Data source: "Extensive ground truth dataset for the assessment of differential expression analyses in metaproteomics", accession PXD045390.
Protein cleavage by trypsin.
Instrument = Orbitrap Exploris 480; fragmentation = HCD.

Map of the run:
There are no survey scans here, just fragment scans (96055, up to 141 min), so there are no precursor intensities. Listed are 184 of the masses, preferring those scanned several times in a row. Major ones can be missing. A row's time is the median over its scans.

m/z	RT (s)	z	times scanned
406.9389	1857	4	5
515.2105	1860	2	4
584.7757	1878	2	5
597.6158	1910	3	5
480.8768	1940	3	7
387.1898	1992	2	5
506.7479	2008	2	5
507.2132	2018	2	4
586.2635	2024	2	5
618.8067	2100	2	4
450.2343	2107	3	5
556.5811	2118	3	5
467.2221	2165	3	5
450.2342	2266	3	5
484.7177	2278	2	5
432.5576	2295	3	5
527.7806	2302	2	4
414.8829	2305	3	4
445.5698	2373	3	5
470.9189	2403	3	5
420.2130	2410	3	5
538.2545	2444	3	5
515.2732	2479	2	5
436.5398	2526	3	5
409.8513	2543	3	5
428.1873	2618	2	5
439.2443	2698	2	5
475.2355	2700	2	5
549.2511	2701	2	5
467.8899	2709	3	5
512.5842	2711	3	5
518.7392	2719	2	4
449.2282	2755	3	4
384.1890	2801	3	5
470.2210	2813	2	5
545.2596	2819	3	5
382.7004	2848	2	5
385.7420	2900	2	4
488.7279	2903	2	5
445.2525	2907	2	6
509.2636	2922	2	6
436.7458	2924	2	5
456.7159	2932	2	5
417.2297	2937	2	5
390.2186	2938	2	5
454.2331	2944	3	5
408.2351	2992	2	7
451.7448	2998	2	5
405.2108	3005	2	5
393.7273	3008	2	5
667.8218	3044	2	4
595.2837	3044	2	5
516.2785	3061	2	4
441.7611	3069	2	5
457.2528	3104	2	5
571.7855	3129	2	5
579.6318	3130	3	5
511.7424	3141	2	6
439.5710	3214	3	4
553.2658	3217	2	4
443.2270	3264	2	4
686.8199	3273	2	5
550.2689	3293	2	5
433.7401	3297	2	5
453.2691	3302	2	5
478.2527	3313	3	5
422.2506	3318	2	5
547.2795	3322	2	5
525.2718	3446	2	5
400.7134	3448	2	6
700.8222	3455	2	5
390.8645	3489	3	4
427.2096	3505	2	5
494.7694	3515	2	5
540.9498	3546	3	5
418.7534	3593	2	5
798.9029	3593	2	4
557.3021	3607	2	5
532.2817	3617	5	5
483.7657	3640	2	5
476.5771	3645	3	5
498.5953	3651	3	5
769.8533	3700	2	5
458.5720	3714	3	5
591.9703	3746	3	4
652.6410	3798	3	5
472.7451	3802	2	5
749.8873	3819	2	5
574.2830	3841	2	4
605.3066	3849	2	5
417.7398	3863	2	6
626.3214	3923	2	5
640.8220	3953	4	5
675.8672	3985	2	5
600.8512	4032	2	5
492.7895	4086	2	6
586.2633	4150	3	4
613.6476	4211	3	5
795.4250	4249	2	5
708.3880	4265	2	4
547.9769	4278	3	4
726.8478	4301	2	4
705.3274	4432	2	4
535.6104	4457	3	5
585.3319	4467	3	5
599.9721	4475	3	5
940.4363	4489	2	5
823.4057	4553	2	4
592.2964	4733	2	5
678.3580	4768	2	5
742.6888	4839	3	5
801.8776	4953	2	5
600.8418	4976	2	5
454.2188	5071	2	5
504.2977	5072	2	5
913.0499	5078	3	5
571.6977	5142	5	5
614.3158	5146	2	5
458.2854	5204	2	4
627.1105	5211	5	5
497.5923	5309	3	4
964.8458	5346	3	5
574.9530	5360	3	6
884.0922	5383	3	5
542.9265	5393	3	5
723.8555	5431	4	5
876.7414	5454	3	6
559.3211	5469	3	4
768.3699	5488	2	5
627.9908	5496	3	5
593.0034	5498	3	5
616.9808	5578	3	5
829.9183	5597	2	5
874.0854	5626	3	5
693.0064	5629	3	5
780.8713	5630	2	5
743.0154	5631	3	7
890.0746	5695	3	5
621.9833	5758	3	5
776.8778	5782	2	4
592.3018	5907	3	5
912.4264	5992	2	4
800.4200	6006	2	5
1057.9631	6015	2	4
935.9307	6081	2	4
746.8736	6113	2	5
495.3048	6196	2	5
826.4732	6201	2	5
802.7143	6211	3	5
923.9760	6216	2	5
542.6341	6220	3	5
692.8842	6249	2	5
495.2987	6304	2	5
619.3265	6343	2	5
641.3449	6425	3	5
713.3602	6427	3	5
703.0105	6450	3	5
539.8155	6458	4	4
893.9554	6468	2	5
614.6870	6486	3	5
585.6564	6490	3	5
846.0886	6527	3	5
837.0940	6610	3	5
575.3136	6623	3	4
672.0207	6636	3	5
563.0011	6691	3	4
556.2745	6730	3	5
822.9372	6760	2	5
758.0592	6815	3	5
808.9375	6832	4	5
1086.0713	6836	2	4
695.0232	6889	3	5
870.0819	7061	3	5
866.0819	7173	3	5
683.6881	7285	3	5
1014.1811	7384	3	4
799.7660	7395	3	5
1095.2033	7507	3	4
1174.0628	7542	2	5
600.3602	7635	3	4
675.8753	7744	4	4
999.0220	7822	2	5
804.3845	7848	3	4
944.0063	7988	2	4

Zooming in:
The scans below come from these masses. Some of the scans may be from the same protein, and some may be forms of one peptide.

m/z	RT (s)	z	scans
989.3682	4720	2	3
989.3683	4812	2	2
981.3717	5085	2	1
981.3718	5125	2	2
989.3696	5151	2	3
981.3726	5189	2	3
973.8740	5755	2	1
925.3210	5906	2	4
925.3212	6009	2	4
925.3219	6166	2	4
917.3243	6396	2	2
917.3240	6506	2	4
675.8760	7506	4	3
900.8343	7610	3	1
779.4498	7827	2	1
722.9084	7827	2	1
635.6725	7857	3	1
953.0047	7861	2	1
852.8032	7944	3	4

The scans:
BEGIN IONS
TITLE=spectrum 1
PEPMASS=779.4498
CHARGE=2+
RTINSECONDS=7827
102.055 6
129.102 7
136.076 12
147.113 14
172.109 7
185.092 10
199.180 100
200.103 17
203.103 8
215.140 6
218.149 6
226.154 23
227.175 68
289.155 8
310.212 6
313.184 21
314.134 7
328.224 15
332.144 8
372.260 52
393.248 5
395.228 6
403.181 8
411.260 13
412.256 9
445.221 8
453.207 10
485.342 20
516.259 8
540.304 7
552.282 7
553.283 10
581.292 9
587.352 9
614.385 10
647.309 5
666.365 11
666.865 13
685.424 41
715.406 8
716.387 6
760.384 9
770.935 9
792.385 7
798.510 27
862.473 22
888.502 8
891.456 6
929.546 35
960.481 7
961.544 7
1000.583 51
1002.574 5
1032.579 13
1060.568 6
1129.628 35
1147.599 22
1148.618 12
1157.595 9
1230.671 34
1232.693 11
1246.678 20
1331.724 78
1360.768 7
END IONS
Explained peaks:
102.055 immonium E
129.102 y1-H2O
147.113 y1
185.092 TT-H2O internal
199.180 a2
203.103 TT internal
215.140 IT internal
226.154 PK internal
227.175 b2
310.212 b3-H2O
314.134 TTE-H2O internal
328.224 b3
332.144 TTE internal
372.260 y3
403.181 TTEA internal
411.260 b4-H2O
485.342 y4
540.304 b5-H2O
614.385 y5
666.365 y12(2+)
666.865 y12(2+)+i
685.424 y6
760.384 b7
770.935 prec-NH3(2+)
798.510 y7
929.546 y8
1000.583 y9
1129.628 y10
1230.671 y11
1331.724 y12
Putative peptide: LITTEAMIAELPKK
Match probability: 0.99
Other candidates: none
From: Chaperonin GroEL 1 (groEL1, Q1MKX4, Rhizobium johnstonii) (or a close relative)

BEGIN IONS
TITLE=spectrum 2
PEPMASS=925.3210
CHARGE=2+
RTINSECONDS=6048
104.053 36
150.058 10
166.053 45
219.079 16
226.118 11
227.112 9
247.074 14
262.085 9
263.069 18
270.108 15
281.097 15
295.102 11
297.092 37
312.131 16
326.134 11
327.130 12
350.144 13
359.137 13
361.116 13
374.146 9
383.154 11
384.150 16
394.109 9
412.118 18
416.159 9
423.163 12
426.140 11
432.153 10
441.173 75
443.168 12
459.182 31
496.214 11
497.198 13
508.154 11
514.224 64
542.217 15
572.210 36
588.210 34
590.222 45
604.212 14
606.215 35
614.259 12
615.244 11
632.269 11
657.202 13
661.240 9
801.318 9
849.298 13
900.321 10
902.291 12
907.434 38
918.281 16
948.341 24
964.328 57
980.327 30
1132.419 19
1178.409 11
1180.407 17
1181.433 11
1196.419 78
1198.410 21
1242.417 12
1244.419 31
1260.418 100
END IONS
Explained peaks:
104.053 immonium M
166.053 y1
262.085 GGM[+15.9949] internal
270.108 b3-H2O
297.092 y2
327.130 b4-H2O
359.137 PGGM[+15.9949] internal
361.116 GGMD internal
384.150 b5-H2O
394.109 y3-H2O
412.118 y3
416.159 PGGM[+15.9949]G internal
441.173 b6-H2O
459.182 b6
572.210 b7-H2O
590.222 b7
657.202 y6
801.318 b10
902.291 y9
1196.419 y13-CH4SO
1260.418 y13
Putative peptide: ESAGGGMPGGM[+15.9949]GGMGGMDMM[+15.9949]
Match probability: 0.35
Other candidates: ESAGGGMPGGMGGM[+15.9949]GGMDMM[+15.9949] - 0.35; ESAGGGMPGGM[+15.9949]GGMGGMDM[+15.9949]M - 0.10; ESAGGGMPGGMGGM[+15.9949]GGMDM[+15.9949]M - 0.10
From: Chaperonin GroEL 1 (groEL1, Q1MKX4, Rhizobium johnstonii) (or a close relative)

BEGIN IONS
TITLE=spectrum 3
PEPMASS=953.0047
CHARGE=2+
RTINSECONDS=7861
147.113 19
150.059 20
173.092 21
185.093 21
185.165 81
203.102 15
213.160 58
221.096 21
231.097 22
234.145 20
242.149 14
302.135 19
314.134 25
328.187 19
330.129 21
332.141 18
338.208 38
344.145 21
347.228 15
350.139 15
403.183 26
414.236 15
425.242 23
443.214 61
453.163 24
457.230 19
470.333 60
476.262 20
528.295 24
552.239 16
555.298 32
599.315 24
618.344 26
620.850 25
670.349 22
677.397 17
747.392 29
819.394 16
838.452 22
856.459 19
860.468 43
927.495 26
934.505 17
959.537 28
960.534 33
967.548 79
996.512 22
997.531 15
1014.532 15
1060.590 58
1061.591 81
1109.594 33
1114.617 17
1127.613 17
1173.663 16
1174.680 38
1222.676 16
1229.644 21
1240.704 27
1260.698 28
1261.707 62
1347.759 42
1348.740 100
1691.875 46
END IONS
Explained peaks:
150.059 y1
173.092 b2
221.096 y2
350.139 y3
414.236 b4
552.239 y5
599.315 b6
670.349 b7
838.452 b9-H2O
856.459 b9
927.495 b10
996.512 b11-H2O
1014.532 b11
1109.594 b12-H2O
1127.613 b12
1222.676 b13-H2O
1240.704 b13
Putative peptide: TALQNAASVASLLITTEAM
Match probability: 0.99
Other candidates: none
From: Chaperonin GroEL 1 (groEL1, Q1MKX4, Rhizobium johnstonii) (or a close relative)

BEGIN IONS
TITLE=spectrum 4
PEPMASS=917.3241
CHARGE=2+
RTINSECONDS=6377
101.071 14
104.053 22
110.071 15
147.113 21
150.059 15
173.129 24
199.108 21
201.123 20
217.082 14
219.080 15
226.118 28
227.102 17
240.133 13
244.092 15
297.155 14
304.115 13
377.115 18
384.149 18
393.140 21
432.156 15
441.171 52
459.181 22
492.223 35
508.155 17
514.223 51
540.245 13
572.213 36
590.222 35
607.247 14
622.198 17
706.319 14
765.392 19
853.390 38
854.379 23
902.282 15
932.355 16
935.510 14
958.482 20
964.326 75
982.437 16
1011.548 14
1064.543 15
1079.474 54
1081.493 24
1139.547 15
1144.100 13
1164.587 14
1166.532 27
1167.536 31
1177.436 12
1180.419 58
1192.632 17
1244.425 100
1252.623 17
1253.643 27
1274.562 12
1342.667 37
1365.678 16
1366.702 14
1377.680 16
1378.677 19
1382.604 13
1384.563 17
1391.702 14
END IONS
Explained peaks:
104.053 immonium M
150.059 y1
217.082 b2
384.149 b5-H2O
441.171 b6-H2O
459.181 b6
572.213 b7-H2O
590.222 b7
902.282 y9
932.355 b11
1177.436 b14
1180.419 y13-CH4SO
1244.425 y13
Putative peptide: ESAGGGMPGGMGGMGGM[+15.9949]DMM
Match probability: 0.55
Other candidates: ESAGGGMPGGMGGMGGMDM[+15.9949]M - 0.25; ESAGGGMPGGMGGM[+15.9949]GGMDMM - 0.10
From: Chaperonin GroEL 1 (groEL1, Q1MKX4, Rhizobium johnstonii) (or a close relative)
Apparently also in the isolation window: LSGADAIHPGYGLLSESPEFVDAC[+57.0215]NK/3 at m/z 916.44, with y1 147.113, b2 201.123, y4 492.223, y5 607.247, y6 706.319, y7 853.390, y9 1079.474, b12 1139.547, b13 1252.623

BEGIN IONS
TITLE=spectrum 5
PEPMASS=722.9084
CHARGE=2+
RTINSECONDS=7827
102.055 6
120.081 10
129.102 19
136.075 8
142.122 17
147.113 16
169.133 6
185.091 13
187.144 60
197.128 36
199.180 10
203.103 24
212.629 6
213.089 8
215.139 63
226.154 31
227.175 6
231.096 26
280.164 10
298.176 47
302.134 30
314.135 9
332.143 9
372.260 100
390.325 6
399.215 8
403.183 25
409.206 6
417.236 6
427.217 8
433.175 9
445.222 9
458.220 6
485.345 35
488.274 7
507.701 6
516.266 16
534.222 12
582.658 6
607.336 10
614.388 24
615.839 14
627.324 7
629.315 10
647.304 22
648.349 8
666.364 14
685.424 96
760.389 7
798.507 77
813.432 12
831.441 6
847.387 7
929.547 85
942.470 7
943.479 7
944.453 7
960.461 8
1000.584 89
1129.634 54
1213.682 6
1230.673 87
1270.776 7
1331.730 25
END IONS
Relative to scan 1, the neutral mass is about 113.08 Da lighter. Shared peaks include scan 1's y6, y7, y8, y9, y10, y11, y12 and y12(2+). Moved by the same mass: scan 1's b3 to 215.139 (b2 here), b7 to 647.304 (b6 here).
Explained peaks:
102.055 immonium E
129.102 y1-H2O
147.113 y1
185.091 TT-H2O internal
187.144 a2
197.128 b2-H2O
203.103 TT internal
213.089 TE-H2O internal
215.139 b2
226.154 PK internal
231.096 TE internal
298.176 b3-H2O
302.134 TEA internal
314.135 TTE-H2O internal
332.143 TTE internal
372.260 y3
403.183 TTEA internal
417.236 a4
427.217 b4-H2O
433.175 TEAM internal
445.222 b4
485.345 y4
516.266 b5
614.388 y5
615.839 y11(2+)
647.304 b6
666.364 y12(2+)
685.424 y6
760.389 b7
798.507 y7
929.547 y8
942.470 b9-H2O
943.479 b9-H2O+i
960.461 b9
1000.584 y9
1129.634 y10
1230.673 y11
1331.730 y12
Putative peptide: ITTEAMIAELPKK
Match probability: 0.99
Other candidates: none
From: Chaperonin GroEL 1 (groEL1, Q1MKX4, Rhizobium johnstonii) (or a close relative)

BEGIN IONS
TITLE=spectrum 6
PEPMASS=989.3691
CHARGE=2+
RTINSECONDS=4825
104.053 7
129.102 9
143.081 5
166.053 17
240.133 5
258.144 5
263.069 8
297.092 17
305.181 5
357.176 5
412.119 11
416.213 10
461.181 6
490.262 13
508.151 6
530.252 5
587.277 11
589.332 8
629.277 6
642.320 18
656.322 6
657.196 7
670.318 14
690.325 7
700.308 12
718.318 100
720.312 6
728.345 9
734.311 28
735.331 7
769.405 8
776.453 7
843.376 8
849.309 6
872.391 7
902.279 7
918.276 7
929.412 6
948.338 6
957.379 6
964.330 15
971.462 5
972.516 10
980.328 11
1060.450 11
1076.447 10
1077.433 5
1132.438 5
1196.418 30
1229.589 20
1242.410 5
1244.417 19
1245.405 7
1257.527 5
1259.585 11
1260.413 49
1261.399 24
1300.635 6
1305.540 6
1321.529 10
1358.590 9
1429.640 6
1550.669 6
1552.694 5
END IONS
Explained peaks:
104.053 immonium M
166.053 y1
240.133 b2-H2O
258.144 b2
297.092 y2
412.119 y3
416.213 b4
530.252 b6
587.277 b7
657.196 y6
690.325 a8
700.308 b8-H2O
718.318 b8
872.391 b10
918.276 y9
929.412 b11
1060.450 b12
1196.418 y13-CH4SO
1242.410 y13-H2O
1257.527 b15-CH4SO
1260.413 y13
1321.529 b15
Putative peptide: KESAGGGMPGGMGGM[+15.9949]GGMDMM[+15.9949]
Match probability: 0.45
Other candidates: KESAGGGMPGGM[+15.9949]GGMGGMDMM[+15.9949] - 0.40
From: Chaperonin GroEL 1 (groEL1, Q1MKX4, Rhizobium johnstonii) (or a close relative)

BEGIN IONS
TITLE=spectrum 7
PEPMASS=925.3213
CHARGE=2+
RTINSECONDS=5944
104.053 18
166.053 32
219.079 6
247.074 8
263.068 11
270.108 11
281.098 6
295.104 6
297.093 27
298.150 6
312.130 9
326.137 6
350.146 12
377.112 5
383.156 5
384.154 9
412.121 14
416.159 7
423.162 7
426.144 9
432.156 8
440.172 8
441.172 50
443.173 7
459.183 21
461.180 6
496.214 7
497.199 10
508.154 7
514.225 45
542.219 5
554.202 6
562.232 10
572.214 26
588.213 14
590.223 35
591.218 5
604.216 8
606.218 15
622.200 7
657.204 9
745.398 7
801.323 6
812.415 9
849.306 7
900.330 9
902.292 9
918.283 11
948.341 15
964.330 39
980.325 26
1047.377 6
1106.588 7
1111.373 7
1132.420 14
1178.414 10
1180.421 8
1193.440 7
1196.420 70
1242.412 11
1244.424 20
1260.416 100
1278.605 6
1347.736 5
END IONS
Explained peaks:
104.053 immonium M
166.053 y1
219.079 MD-CO internal
247.074 MD internal
270.108 b3-H2O
297.093 y2
384.154 b5-H2O
412.121 y3
416.159 PGGM[+15.9949]G internal
441.172 b6-H2O
459.183 b6
562.232 a7
572.214 b7-H2O
590.223 b7
657.204 y6
801.323 b10
902.292 y9
1193.440 b14
1196.420 y13-CH4SO
1242.412 y13-H2O
1260.416 y13
Putative peptide: ESAGGGMPGGM[+15.9949]GGMGGMDMM[+15.9949]
Match probability: 0.55
Other candidates: ESAGGGMPGGMGGM[+15.9949]GGMDMM[+15.9949] - 0.20; ESAGGGMPGGM[+15.9949]GGMGGMDM[+15.9949]M - 0.10
From: Chaperonin GroEL 1 (groEL1, Q1MKX4, Rhizobium johnstonii) (or a close relative)

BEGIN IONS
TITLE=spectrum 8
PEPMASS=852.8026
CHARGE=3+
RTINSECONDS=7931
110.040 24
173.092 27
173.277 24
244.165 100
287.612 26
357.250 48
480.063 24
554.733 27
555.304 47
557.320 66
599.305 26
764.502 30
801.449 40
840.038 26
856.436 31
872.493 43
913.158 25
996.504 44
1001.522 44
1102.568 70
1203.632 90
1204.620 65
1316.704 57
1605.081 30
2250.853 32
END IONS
Compared with scan 3, the neutral mass is about 651.39 Da heavier. Shared peaks include that scan's b2 and b6. Shifted by that mass: that scan's y1 to 801.449 (y7 here), y2 to 872.493 (y8 here), y3 to 1001.522 (y9 here), y5 to 1203.632 (y11 here).
Explained peaks:
173.092 b2
244.165 y2
357.250 y3
557.320 y5
599.305 b6
801.449 y7
856.436 b9
872.493 y8
996.504 b11-H2O
1001.522 y9
1102.568 y10
1203.632 y11
1316.704 y12
Putative peptide: TALQNAASVASLLITTEAMIAELPK
Match probability: 0.99
Other candidates: none
From: Chaperonin GroEL 1 (groEL1, Q1MKX4, Rhizobium johnstonii) (or a close relative)

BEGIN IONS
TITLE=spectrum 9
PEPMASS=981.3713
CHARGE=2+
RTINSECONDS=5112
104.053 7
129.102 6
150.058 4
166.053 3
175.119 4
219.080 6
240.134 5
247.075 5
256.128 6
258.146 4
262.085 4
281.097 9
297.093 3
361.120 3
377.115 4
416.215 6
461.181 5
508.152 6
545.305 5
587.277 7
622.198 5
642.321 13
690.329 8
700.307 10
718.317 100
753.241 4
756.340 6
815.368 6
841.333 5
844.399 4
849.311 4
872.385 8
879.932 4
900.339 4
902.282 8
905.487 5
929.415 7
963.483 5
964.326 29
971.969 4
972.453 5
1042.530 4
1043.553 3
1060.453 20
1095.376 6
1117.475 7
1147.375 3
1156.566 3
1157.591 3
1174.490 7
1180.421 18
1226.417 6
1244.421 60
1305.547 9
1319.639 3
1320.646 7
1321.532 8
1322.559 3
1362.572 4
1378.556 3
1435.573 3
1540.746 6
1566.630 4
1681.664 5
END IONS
Explained peaks:
104.053 immonium M
150.058 y1
219.080 MD-CO internal
240.134 b2-H2O
247.075 MD internal
258.146 b2
262.085 GGM[+15.9949] internal
281.097 y2
361.120 GGMD internal
416.215 b4
587.277 b7
700.307 b8-H2O
718.317 b8
815.368 b9
841.333 b19(2+)
844.399 a10
872.385 b10
902.282 y9
929.415 b11
1060.453 b12
1117.475 b13
1147.375 y12
1174.490 b14
1180.421 y13-CH4SO
1226.417 y13-H2O
1244.421 y13
1321.532 b15
1378.556 b16
1435.573 b17
1566.630 b18
1681.664 b19
Putative peptide: KESAGGGMPGGMGGM[+15.9949]GGMDMM
Match probability: 0.95
Other candidates: none
From: Chaperonin GroEL 1 (groEL1, Q1MKX4, Rhizobium johnstonii) (or a close relative)

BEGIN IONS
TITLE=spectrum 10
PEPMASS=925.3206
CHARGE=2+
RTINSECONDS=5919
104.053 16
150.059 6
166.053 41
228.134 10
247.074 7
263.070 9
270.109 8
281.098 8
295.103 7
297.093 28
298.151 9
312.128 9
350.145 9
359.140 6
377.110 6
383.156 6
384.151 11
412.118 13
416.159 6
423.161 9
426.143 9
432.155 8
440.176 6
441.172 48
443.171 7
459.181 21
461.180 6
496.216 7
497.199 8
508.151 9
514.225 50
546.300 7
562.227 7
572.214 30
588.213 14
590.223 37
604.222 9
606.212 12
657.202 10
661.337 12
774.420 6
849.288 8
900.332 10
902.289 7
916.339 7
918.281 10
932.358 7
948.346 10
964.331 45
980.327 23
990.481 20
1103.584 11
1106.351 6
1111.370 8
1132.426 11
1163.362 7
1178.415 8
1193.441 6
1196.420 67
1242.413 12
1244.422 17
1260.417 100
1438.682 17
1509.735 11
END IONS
Explained peaks:
104.053 immonium M
166.053 y1
247.074 MD internal
270.109 b3-H2O
297.093 y2
384.151 b5-H2O
412.118 y3
441.172 b6-H2O
459.181 b6
562.227 a7
572.214 b7-H2O
590.223 b7
657.202 y6
918.281 y9
932.358 b11
1106.351 y11
1163.362 y12
1193.441 b14
1196.420 y13-CH4SO
1242.413 y13-H2O
1260.417 y13
Putative peptide: ESAGGGMPGGMGGM[+15.9949]GGMDMM[+15.9949]
Match probability: 0.35
Other candidates: ESAGGGMPGGMGGM[+15.9949]GGMDM[+15.9949]M - 0.30; ESAGGGMPGGM[+15.9949]GGMGGMDMM[+15.9949] - 0.15; ESAGGGMPGGM[+15.9949]GGMGGMDM[+15.9949]M - 0.10
From: Chaperonin GroEL 1 (groEL1, Q1MKX4, Rhizobium johnstonii) (or a close relative)

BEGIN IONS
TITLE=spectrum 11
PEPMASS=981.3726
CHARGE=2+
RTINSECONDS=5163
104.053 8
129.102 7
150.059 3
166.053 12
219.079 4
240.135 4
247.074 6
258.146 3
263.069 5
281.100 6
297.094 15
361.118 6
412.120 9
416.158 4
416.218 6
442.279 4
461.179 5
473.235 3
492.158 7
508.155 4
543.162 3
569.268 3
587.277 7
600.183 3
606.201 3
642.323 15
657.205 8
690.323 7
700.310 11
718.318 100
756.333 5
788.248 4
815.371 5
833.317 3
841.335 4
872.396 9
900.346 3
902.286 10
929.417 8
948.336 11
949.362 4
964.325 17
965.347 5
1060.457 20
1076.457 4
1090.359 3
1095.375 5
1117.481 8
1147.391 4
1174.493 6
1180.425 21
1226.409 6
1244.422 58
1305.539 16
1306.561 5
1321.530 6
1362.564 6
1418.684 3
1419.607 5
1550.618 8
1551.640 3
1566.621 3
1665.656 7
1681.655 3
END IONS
Same precursor as scan 9. A modification may sit on another residue here, which would move the fragments between the two sites. Shared peaks include scan 9's b10, b11, b12, b13, b14, y9, y12 and y13.
Explained peaks:
104.053 immonium M
166.053 y1
219.079 MD-CO internal
240.135 b2-H2O
247.074 MD internal
258.146 b2
297.094 y2
361.118 GGMD internal
412.120 y3
416.218 b4
473.235 b5
543.162 y4
569.268 b7-H2O
587.277 b7
600.183 y5
657.205 y6
690.323 a8
700.310 b8-H2O
718.318 b8
788.248 y7
815.371 b9
833.317 b19(2+)
872.396 b10
902.286 y9
929.417 b11
1060.457 b12
1090.359 y11
1117.481 b13
1147.391 y12
1174.493 b14
1180.425 y13-CH4SO
1226.409 y13-H2O
1244.422 y13
1305.539 b15
1362.564 b16
1550.618 b18
1665.656 b19
Putative peptide: KESAGGGMPGGMGGMGGMDMM[+15.9949]
Match probability: 0.95
Other candidates: none
From: Chaperonin GroEL 1 (groEL1, Q1MKX4, Rhizobium johnstonii) (or a close relative)

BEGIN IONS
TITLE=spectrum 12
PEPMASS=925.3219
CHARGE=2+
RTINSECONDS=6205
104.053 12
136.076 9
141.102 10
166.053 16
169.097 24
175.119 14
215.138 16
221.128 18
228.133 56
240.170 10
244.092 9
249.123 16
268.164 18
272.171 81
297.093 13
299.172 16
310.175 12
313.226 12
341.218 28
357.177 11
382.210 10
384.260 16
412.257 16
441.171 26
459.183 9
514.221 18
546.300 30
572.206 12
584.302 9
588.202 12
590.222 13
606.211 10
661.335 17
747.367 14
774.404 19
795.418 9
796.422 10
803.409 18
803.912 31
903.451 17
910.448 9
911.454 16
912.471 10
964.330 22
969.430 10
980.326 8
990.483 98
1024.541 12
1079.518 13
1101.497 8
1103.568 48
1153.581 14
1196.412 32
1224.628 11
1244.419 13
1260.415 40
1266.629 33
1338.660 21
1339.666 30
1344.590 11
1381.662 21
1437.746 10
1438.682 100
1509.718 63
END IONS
Explained peaks:
104.053 immonium M
297.093 y2
441.171 b6-H2O
459.183 b6
572.206 b7-H2O
590.222 b7
1260.415 y13
Putative peptide: ESAGGGMPGGM[+15.9949]GGMGGMDM[+15.9949]M
Match probability: 0.15
Other candidates: ESAGGGMPGGMGGM[+15.9949]GGMDM[+15.9949]M - 0.10; ESAGGGMPGGM[+15.9949]GGMGGMDMM[+15.9949] - 0.10; ESAGGGMPGGMGGMGGM[+15.9949]DM[+15.9949]M - 0.05
From: Chaperonin GroEL 1 (groEL1, Q1MKX4, Rhizobium johnstonii) (or a close relative), if the peptide is right
Apparently also in the isolation window: AGVLAGDYISEIDGQSVR/2 at m/z 925.47, with y1 175.119, b3 228.133, b4 341.218, b5 412.257, y5 546.300, b7 584.302, b8 747.367, y8 903.451, y9 990.483, y10 1103.568, y11 1266.629, y12 1381.662, y13 1438.682, y14 1509.718

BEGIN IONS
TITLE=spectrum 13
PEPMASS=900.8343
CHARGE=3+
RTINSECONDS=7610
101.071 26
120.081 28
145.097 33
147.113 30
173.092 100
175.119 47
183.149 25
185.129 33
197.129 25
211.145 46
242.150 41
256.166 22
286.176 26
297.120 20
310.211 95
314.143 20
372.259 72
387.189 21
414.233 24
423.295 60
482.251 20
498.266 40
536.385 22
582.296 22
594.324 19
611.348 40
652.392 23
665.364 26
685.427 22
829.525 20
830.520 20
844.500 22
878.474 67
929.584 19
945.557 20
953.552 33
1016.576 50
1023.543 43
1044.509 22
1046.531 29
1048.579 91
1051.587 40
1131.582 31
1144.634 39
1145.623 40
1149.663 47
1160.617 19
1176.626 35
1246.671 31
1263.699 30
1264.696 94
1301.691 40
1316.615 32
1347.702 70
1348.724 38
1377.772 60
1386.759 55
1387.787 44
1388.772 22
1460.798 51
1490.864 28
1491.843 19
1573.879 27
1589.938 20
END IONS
Compared with scan 8, the neutral mass is about 144.10 Da heavier. Shared peaks include that scan's b2. Moved by the same mass: that scan's y8 to 1016.576 (y9 here), y9 to 1145.623 (y10 here), y10 to 1246.671 (y11 here), y11 to 1347.702 (y12 here), y12 to 1460.798 (y13 here).
Explained peaks:
101.071 immonium Q
145.097 a2
147.113 y1
173.092 b2
286.176 b3
314.143 QNA internal
372.259 y3
414.233 b4
582.296 b6-NH3
665.364 y12-H2O(2+)
685.427 y6
1016.576 y9
1051.587 y20(2+)
1145.623 y10
1246.671 y11
1264.696 y24(2+)
1347.702 y12
1460.798 y13
1573.879 y14
Putative peptide: TALQNAASVASLLITTEAM[+15.9949]IAELPKK
Match probability: 0.99
Other candidates: none
From: Chaperonin GroEL 1 (groEL1, Q1MKX4, Rhizobium johnstonii) (or a close relative)

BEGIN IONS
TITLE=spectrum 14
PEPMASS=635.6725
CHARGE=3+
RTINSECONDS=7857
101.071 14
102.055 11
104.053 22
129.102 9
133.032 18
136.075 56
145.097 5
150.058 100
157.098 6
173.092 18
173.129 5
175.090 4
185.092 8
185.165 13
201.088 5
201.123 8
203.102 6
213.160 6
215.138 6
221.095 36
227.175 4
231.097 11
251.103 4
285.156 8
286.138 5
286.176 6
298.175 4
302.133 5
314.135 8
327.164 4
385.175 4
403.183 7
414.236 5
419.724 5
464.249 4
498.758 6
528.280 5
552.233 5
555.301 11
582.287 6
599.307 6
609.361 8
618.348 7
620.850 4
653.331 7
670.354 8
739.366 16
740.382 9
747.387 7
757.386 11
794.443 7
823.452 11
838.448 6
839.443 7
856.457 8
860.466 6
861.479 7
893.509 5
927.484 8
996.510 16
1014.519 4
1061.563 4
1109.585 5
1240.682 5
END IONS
The same neutral mass as scan 3, at another charge and at about the same time. Recurring here: that scan's b7, b9, b10, b11, b13, y1, y2 and y5.
Explained peaks:
101.071 immonium Q
102.055 immonium E
104.053 immonium M
145.097 a2
150.058 y1
173.092 b2
173.129 SL-CO internal
185.092 TT-H2O internal
201.088 EA internal
201.123 SL internal
203.102 TT internal
215.138 IT internal
221.095 y2
227.175 LL internal
231.097 TE internal
286.176 b3
302.133 TEA internal
403.183 TTEA internal
414.236 b4
528.280 b5
552.233 y5
582.287 b6-NH3
599.307 b6
653.331 b7-NH3
670.354 b7
739.366 b8-H2O
757.386 b8
838.448 b9-H2O
856.457 b9
927.484 b10
996.510 b11-H2O
1014.519 b11
1109.585 b12-H2O
1240.682 b13
Putative peptide: TALQNAASVASLLITTEAM
Match probability: 0.99
Other candidates: none
From: Chaperonin GroEL 1 (groEL1, Q1MKX4, Rhizobium johnstonii) (or a close relative)

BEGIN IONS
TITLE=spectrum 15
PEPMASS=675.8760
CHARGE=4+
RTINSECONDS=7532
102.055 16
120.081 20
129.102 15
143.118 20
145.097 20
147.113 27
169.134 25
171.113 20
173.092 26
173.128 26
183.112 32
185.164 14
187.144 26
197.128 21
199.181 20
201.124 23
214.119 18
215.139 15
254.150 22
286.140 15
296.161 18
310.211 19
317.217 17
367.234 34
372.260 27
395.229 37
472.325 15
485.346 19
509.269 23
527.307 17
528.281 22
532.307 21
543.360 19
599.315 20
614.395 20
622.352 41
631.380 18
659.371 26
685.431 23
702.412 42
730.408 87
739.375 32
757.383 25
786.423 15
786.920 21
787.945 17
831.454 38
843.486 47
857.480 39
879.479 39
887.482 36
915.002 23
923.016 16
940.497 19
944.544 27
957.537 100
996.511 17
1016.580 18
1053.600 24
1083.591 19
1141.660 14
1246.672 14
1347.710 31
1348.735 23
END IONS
Same neutral mass as scan 13, in a different charge state. The peaks in common include scan 13's b2, y1, y3, y6, y9, y11 and y12.
Explained peaks:
102.055 immonium E
129.102 y1-H2O
145.097 a2
147.113 y1
173.092 b2
372.260 y3
485.346 y4
528.281 b5
599.315 b6
614.395 y5
685.431 y6
739.375 b8-H2O
757.383 b8
843.486 y24(3+)
923.016 y17(2+)
996.511 b11-H2O
1016.580 y9
1246.672 y11
1347.710 y12
Putative peptide: TALQNAASVASLLITTEAM[+15.9949]IAELPKK
Match probability: 0.99
Other candidates: none
From: Chaperonin GroEL 1 (groEL1, Q1MKX4, Rhizobium johnstonii) (or a close relative)
Apparently also in the isolation window: VTAPM[+15.9949]IDILPVGDAAAIIAR/3 at m/z 675.04, with b2 201.124, y4 472.325, y5 543.360, y9 857.480, y11 1053.600

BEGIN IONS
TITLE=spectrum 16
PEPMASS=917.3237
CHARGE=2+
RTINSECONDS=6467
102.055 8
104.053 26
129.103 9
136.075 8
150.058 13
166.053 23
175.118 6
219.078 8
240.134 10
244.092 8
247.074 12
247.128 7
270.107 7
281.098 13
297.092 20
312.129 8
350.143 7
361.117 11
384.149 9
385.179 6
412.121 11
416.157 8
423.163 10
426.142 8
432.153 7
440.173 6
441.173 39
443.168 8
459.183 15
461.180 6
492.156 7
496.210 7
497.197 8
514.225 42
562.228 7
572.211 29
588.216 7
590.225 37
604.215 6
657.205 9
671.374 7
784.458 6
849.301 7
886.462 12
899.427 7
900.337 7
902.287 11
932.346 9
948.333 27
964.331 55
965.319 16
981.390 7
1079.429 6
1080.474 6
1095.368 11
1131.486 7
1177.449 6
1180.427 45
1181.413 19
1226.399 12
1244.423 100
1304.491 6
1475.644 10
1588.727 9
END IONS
Against scan 9, the neutral mass is about 128.10 Da lighter. Recurring here: scan 9's y1, y9 and y13. Shifted by that mass: that scan's b7 to 459.183 (b6 here), b8 to 590.225 (b7 here).
Explained peaks:
102.055 a1
104.053 immonium M
150.058 y1
270.107 b3-H2O
297.092 y2
361.117 GGMD internal
384.149 b5-H2O
412.121 y3
441.173 b6-H2O
459.183 b6
562.228 a7
572.211 b7-H2O
590.225 b7
657.205 y6
902.287 y9
1177.449 b14
1180.427 y13-CH4SO
1244.423 y13
Putative peptide: ESAGGGMPGGMGGMGGMDM[+15.9949]M
Match probability: 0.65
Other candidates: ESAGGGMPGGMGGMGGMDMM[+15.9949] - 0.20; ESAGGGMPGGMGGMGGM[+15.9949]DMM - 0.05
From: Chaperonin GroEL 1 (groEL1, Q1MKX4, Rhizobium johnstonii) (or a close relative)

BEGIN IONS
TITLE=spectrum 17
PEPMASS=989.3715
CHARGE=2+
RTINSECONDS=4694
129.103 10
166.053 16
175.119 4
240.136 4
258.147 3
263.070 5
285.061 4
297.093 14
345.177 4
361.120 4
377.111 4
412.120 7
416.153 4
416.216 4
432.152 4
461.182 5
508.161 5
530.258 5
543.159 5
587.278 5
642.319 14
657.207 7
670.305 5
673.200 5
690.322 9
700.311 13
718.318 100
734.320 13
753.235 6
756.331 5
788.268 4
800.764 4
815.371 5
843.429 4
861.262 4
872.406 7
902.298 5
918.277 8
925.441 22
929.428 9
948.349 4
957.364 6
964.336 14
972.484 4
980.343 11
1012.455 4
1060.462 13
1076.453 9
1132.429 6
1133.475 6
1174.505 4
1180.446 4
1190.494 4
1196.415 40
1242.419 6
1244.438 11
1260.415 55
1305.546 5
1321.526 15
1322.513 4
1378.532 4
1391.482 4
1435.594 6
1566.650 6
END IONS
Against scan 11, this peptide measures about 16.00 Da heavier. Recurring here: that scan's b10, b11, y1, y2, y3, y4, y6 and y9. Shifted by that mass: scan 11's b12 to 1076.453, b13 to 1133.475, b14 to 1190.494, b15 to 1321.526, b16 to 1378.532.
Explained peaks:
166.053 y1
240.136 b2-H2O
258.147 b2
297.093 y2
345.177 b3
361.120 GGMD internal
412.120 y3
416.216 b4
530.258 b6
543.159 y4
587.278 b7
657.207 y6
690.322 a8
700.311 b8-H2O
718.318 b8
815.371 b9
872.406 b10
902.298 y9
929.428 b11
957.364 prec-CH4SO(2+)
1012.455 b12-CH4SO
1076.453 b12
1133.475 b13
1190.494 b14
1196.415 y13-CH4SO
1242.419 y13-H2O
1260.415 y13
1321.526 b15
1378.532 b16
1391.482 y14
1435.594 b17
Putative peptide: KESAGGGMPGGM[+15.9949]GGMGGMDMM[+15.9949]
Match probability: 0.65
Other candidates: KESAGGGMPGGMGGM[+15.9949]GGMDMM[+15.9949] - 0.25
From: Chaperonin GroEL 1 (groEL1, Q1MKX4, Rhizobium johnstonii) (or a close relative)

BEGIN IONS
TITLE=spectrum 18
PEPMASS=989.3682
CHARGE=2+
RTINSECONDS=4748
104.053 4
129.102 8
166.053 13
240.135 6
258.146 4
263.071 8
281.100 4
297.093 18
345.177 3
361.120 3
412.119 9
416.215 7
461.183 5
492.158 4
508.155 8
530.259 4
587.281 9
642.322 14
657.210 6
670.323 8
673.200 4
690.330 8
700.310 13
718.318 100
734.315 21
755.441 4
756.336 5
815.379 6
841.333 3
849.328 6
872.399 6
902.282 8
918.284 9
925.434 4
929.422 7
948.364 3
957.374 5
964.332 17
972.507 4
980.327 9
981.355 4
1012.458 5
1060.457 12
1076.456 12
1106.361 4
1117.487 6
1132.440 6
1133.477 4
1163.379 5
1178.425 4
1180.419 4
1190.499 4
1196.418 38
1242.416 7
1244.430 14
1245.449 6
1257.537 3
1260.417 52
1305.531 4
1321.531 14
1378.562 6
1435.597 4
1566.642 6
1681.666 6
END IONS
Compared with scan 11, this peptide measures about 15.99 Da heavier. The peaks in common include that scan's b9, b10, b11, y1, y2, y3, y6 and y9. Shifted by that mass: scan 11's b12 to 1076.456, b13 to 1133.477, b14 to 1190.499, b15 to 1321.531, b16 to 1378.562.
Explained peaks:
104.053 immonium M
166.053 y1
240.135 b2-H2O
258.146 b2
297.093 y2
345.177 b3
361.120 GGMD internal
412.119 y3
416.215 b4
530.259 b6
587.281 b7
657.210 y6
690.330 a8
700.310 b8-H2O
718.318 b8
815.379 b9
841.333 b19(2+)
872.399 b10
902.282 y9
929.422 b11
957.374 prec-CH4SO(2+)
1012.458 b12-CH4SO
1076.456 b12
1106.361 y11
1133.477 b13
1163.379 y12
1190.499 b14
1196.418 y13-CH4SO
1242.416 y13-H2O
1257.537 b15-CH4SO
1260.417 y13
1321.531 b15
1378.562 b16
1435.597 b17
1566.642 b18
1681.666 b19
Putative peptide: KESAGGGMPGGM[+15.9949]GGMGGMDMM[+15.9949]
Match probability: 0.80
Other candidates: KESAGGGMPGGMGGM[+15.9949]GGMDMM[+15.9949] - 0.10; KESAGGGMPGGM[+15.9949]GGMGGMDM[+15.9949]M - 0.05
From: Chaperonin GroEL 1 (groEL1, Q1MKX4, Rhizobium johnstonii) (or a close relative)

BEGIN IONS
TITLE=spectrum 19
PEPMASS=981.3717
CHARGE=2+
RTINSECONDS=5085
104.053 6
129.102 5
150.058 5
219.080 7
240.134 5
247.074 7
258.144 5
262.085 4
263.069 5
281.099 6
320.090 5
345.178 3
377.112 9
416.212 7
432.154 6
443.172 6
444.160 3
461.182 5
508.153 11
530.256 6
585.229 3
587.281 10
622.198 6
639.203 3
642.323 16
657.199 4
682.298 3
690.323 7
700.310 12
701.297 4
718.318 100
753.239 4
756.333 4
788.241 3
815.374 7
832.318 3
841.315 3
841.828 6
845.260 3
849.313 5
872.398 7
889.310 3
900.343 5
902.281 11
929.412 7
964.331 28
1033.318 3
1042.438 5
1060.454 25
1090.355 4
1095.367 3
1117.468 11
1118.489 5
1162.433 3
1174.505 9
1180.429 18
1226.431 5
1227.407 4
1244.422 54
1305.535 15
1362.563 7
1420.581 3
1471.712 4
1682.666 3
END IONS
Same precursor as scan 9 and at about the same time. A modification may sit on another residue here, which would move the fragments between the two sites. Shared peaks include that scan's b12, b13, b14, b19(2+), y1, y2, y9 and y13.
Explained peaks:
104.053 immonium M
150.058 y1
219.080 DM-CO internal
240.134 b2-H2O
247.074 DM internal
258.144 b2
262.085 GGM[+15.9949] internal
263.069 M[+15.9949]D internal
281.099 y2
320.090 GM[+15.9949]D internal
345.178 b3
377.112 GGM[+15.9949]D internal
416.212 b4
530.256 b6
587.281 b7
639.203 y6-H2O
657.199 y6
690.323 a8
700.310 b8-H2O
701.297 b8-NH3
718.318 b8
788.241 y7
815.374 b9
832.318 b19-H2O(2+)
841.315 b19(2+)
845.260 y8
872.398 b10
902.281 y9
929.412 b11
1033.318 y10
1042.438 b12-H2O
1060.454 b12
1090.355 y11
1117.468 b13
1174.505 b14
1180.429 y13-CH4SO
1226.431 y13-H2O
1244.422 y13
1305.535 b15
1362.563 b16
Putative peptide: KESAGGGMPGGMGGMGGM[+15.9949]DMM
Match probability: 0.98
Other candidates: none
From: Chaperonin GroEL 1 (groEL1, Q1MKX4, Rhizobium johnstonii) (or a close relative)

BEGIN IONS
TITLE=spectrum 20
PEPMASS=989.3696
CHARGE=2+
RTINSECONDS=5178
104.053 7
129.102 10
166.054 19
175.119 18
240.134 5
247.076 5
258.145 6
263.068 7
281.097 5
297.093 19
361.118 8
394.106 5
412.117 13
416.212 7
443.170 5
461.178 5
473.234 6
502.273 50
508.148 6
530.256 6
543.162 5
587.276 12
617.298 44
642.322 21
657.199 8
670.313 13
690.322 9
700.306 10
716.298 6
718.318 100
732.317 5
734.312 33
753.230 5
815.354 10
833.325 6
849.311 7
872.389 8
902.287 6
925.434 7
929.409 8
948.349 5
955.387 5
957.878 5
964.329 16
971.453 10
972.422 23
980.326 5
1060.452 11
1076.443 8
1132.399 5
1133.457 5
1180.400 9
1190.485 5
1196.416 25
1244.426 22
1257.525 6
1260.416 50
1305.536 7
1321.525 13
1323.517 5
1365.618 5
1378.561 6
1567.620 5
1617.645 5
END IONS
Relative to scan 11, this peptide measures about 15.99 Da heavier. The peaks in common include that scan's b10, b11, y1, y2, y3, y4, y6 and y9. Shifted by that mass: scan 11's b12 to 1076.443, b13 to 1133.457, b14 to 1190.485, b15 to 1321.525, b16 to 1378.561.
Explained peaks:
104.053 immonium M
166.054 y1
240.134 b2-H2O
247.076 MD internal
258.145 b2
297.093 y2
361.118 GGMD internal
394.106 y3-H2O
412.117 y3
416.212 b4
473.234 b5
530.256 b6
543.162 y4
587.276 b7
657.199 y6
690.322 a8
700.306 b8-H2O
718.318 b8
872.389 b10
902.287 y9
929.409 b11
1076.443 b12
1133.457 b13
1190.485 b14
1196.416 y13-CH4SO
1257.525 b15-CH4SO
1260.416 y13
1321.525 b15
1378.561 b16
1617.645 b19-CH4SO
Putative peptide: KESAGGGMPGGM[+15.9949]GGMGGMDMM[+15.9949]
Match probability: 0.95
Other candidates: none
From: Chaperonin GroEL 1 (groEL1, Q1MKX4, Rhizobium johnstonii) (or a close relative)

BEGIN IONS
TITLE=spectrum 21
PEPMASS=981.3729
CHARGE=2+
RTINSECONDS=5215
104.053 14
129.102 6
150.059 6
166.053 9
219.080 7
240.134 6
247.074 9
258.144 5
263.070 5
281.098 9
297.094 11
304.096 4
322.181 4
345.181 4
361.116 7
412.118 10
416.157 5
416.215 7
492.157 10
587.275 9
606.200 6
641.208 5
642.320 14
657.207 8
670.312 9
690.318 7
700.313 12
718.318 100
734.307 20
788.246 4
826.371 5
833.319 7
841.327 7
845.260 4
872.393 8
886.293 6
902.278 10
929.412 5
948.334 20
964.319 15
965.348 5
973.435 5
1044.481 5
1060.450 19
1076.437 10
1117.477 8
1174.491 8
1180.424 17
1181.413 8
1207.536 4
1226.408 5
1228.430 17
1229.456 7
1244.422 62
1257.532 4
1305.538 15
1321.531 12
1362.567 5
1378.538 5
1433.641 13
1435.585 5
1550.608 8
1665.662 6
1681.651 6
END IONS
Explained peaks:
104.053 immonium M
166.053 y1
219.080 MD-CO internal
240.134 b2-H2O
247.074 MD internal
258.144 b2
297.094 y2
304.096 GMD internal
345.181 b3
361.116 GGMD internal
412.118 y3
416.215 b4
587.275 b7
657.207 y6
700.313 b8-H2O
718.318 b8
788.246 y7
833.319 b19(2+)
845.260 y8
872.393 b10
902.278 y9
929.412 b11
1060.450 b12
1117.477 b13
1174.491 b14
1180.424 y13-CH4SO
1226.408 y13-H2O
1244.422 y13
1305.538 b15
1362.567 b16
1550.608 b18
1665.662 b19
Putative peptide: KESAGGGMPGGMGGMGGMDMM[+15.9949]
Match probability: 0.45
Other candidates: KESAGGGMPGGMGGMGGMDM[+15.9949]M - 0.25; KESAGGGMPGGMGGM[+15.9949]GGMDMM - 0.20
From: Chaperonin GroEL 1 (groEL1, Q1MKX4, Rhizobium johnstonii) (or a close relative)

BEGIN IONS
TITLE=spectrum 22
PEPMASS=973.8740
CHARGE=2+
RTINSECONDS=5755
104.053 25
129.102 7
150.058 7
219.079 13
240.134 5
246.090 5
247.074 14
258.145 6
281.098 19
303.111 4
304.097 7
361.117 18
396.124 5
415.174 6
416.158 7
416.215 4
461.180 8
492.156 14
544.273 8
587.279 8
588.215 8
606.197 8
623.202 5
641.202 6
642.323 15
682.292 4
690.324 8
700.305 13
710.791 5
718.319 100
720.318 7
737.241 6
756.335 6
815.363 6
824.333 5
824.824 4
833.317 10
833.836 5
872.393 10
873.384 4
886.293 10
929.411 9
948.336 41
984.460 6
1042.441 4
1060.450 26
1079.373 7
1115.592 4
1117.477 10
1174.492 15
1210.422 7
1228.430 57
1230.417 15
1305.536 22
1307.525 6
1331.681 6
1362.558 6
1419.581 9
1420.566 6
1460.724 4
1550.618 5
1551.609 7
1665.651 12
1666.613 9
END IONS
Explained peaks:
104.053 immonium M
150.058 y1
219.079 MD-CO internal
240.134 b2-H2O
246.090 GGM internal
247.074 MD internal
258.145 b2
281.098 y2
303.111 GGGM internal
304.097 GMD internal
361.117 GGMD internal
396.124 y3
416.215 b4
587.279 b7
623.202 y6-H2O
641.202 y6
690.324 a8
700.305 b8-H2O
718.319 b8
815.363 b9
824.333 b19-H2O(2+)
824.824 b19-NH3(2+)
833.317 b19(2+)
872.393 b10
886.293 y9
929.411 b11
1042.441 b12-H2O
1060.450 b12
1117.477 b13
1174.492 b14
1210.422 y13-H2O
1228.430 y13
1305.536 b15
1362.558 b16
1419.581 b17
1550.618 b18
1551.609 b18+i
1665.651 b19
Putative peptide: KESAGGGMPGGMGGMGGMDMM isolated at M+1
Match probability: 0.99
Other candidates: none
From: Chaperonin GroEL 1 (groEL1, Q1MKX4, Rhizobium johnstonii) (or a close relative)

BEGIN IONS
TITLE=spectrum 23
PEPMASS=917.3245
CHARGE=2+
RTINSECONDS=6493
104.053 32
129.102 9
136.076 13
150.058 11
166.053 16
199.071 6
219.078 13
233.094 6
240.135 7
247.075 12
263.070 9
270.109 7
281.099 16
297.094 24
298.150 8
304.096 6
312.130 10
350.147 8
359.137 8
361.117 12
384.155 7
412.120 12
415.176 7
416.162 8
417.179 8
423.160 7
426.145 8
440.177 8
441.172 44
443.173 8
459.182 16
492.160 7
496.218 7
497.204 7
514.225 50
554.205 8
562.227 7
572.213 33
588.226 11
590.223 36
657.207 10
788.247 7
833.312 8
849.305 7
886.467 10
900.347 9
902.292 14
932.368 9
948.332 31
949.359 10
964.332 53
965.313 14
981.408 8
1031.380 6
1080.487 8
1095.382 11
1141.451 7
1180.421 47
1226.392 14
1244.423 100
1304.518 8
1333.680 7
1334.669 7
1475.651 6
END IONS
Compared with scan 9, the neutral mass is about 128.09 Da lighter. Recurring here: scan 9's y9 and y13. Moved by the same mass: that scan's b7 to 459.182 (b6 here), b8 to 590.223 (b7 here), b12 to 932.368 (b11 here).
Explained peaks:
104.053 immonium M
166.053 y1
199.071 b2-H2O
219.078 MD-CO internal
233.094 y2-CH4SO
247.075 MD internal
270.109 b3-H2O
297.094 y2
304.096 GMD internal
361.117 GGMD internal
384.155 b5-H2O
412.120 y3
441.172 b6-H2O
459.182 b6
562.227 a7
572.213 b7-H2O
590.223 b7
657.207 y6
788.247 y7
902.292 y9
932.368 b11
1180.421 y13-CH4SO
1244.423 y13
Putative peptide: ESAGGGMPGGMGGMGGMDMM[+15.9949]
Match probability: 0.55
Other candidates: ESAGGGMPGGMGGMGGMDM[+15.9949]M - 0.30
From: Chaperonin GroEL 1 (groEL1, Q1MKX4, Rhizobium johnstonii) (or a close relative)

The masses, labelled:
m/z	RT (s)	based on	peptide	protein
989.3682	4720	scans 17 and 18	KESAGGGMPGGM[+15.9949]GGMGGMDMM[+15.9949] (site uncertain)	groEL1 (or a close relative)
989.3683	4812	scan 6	KESAGGGMPGGMGGM[+15.9949]GGMDMM[+15.9949] (site uncertain)	groEL1 (or a close relative)
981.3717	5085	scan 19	KESAGGGMPGGMGGMGGM[+15.9949]DMM	groEL1 (or a close relative)
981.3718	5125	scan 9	KESAGGGMPGGMGGM[+15.9949]GGMDMM	groEL1 (or a close relative)
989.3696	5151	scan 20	KESAGGGMPGGM[+15.9949]GGMGGMDMM[+15.9949]	groEL1 (or a close relative)
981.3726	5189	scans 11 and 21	KESAGGGMPGGMGGMGGMDMM[+15.9949]	groEL1 (or a close relative)
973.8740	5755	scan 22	KESAGGGMPGGMGGMGGMDMM isolated at M+1	groEL1 (or a close relative)
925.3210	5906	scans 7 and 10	ESAGGGMPGGM[+15.9949]GGMGGMDMM[+15.9949] (site uncertain)	groEL1 (or a close relative)
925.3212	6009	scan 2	ESAGGGMPGGM[+15.9949]GGMGGMDMM[+15.9949] (site uncertain)	groEL1 (or a close relative)
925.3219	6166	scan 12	ESAGGGMPGGM[+15.9949]GGMGGMDM[+15.9949]M (only a guess)	groEL1 (or a close relative), if the peptide is right
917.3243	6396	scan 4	ESAGGGMPGGMGGMGGM[+15.9949]DMM (site uncertain)	groEL1 (or a close relative)
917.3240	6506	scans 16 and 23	ESAGGGMPGGMGGMGGMDM[+15.9949]M (site uncertain)	groEL1 (or a close relative)
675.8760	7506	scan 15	TALQNAASVASLLITTEAM[+15.9949]IAELPKK	groEL1 (or a close relative)
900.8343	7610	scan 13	TALQNAASVASLLITTEAM[+15.9949]IAELPKK	groEL1 (or a close relative)
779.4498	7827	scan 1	LITTEAMIAELPKK	groEL1 (or a close relative)
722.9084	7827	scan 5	ITTEAMIAELPKK	groEL1 (or a close relative)
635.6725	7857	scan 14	TALQNAASVASLLITTEAM	groEL1 (or a close relative)
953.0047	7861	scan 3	TALQNAASVASLLITTEAM	groEL1 (or a close relative)
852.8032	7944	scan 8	TALQNAASVASLLITTEAMIAELPK	groEL1 (or a close relative)

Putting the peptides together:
- Scans 1, 2, 3, 4, 5, 6, 7, 8, 9, 10, 11, 13, 14, 15, 16, 17, 18, 19, 20, 21, 22 and 23: 7 peptides of Chaperonin GroEL 1 (groEL1, Q1MKX4, Rhizobium johnstonii). These scans cover residues 502-547 of its 547 residues. Each could also come from a close relative. Scan 12 may belong here too.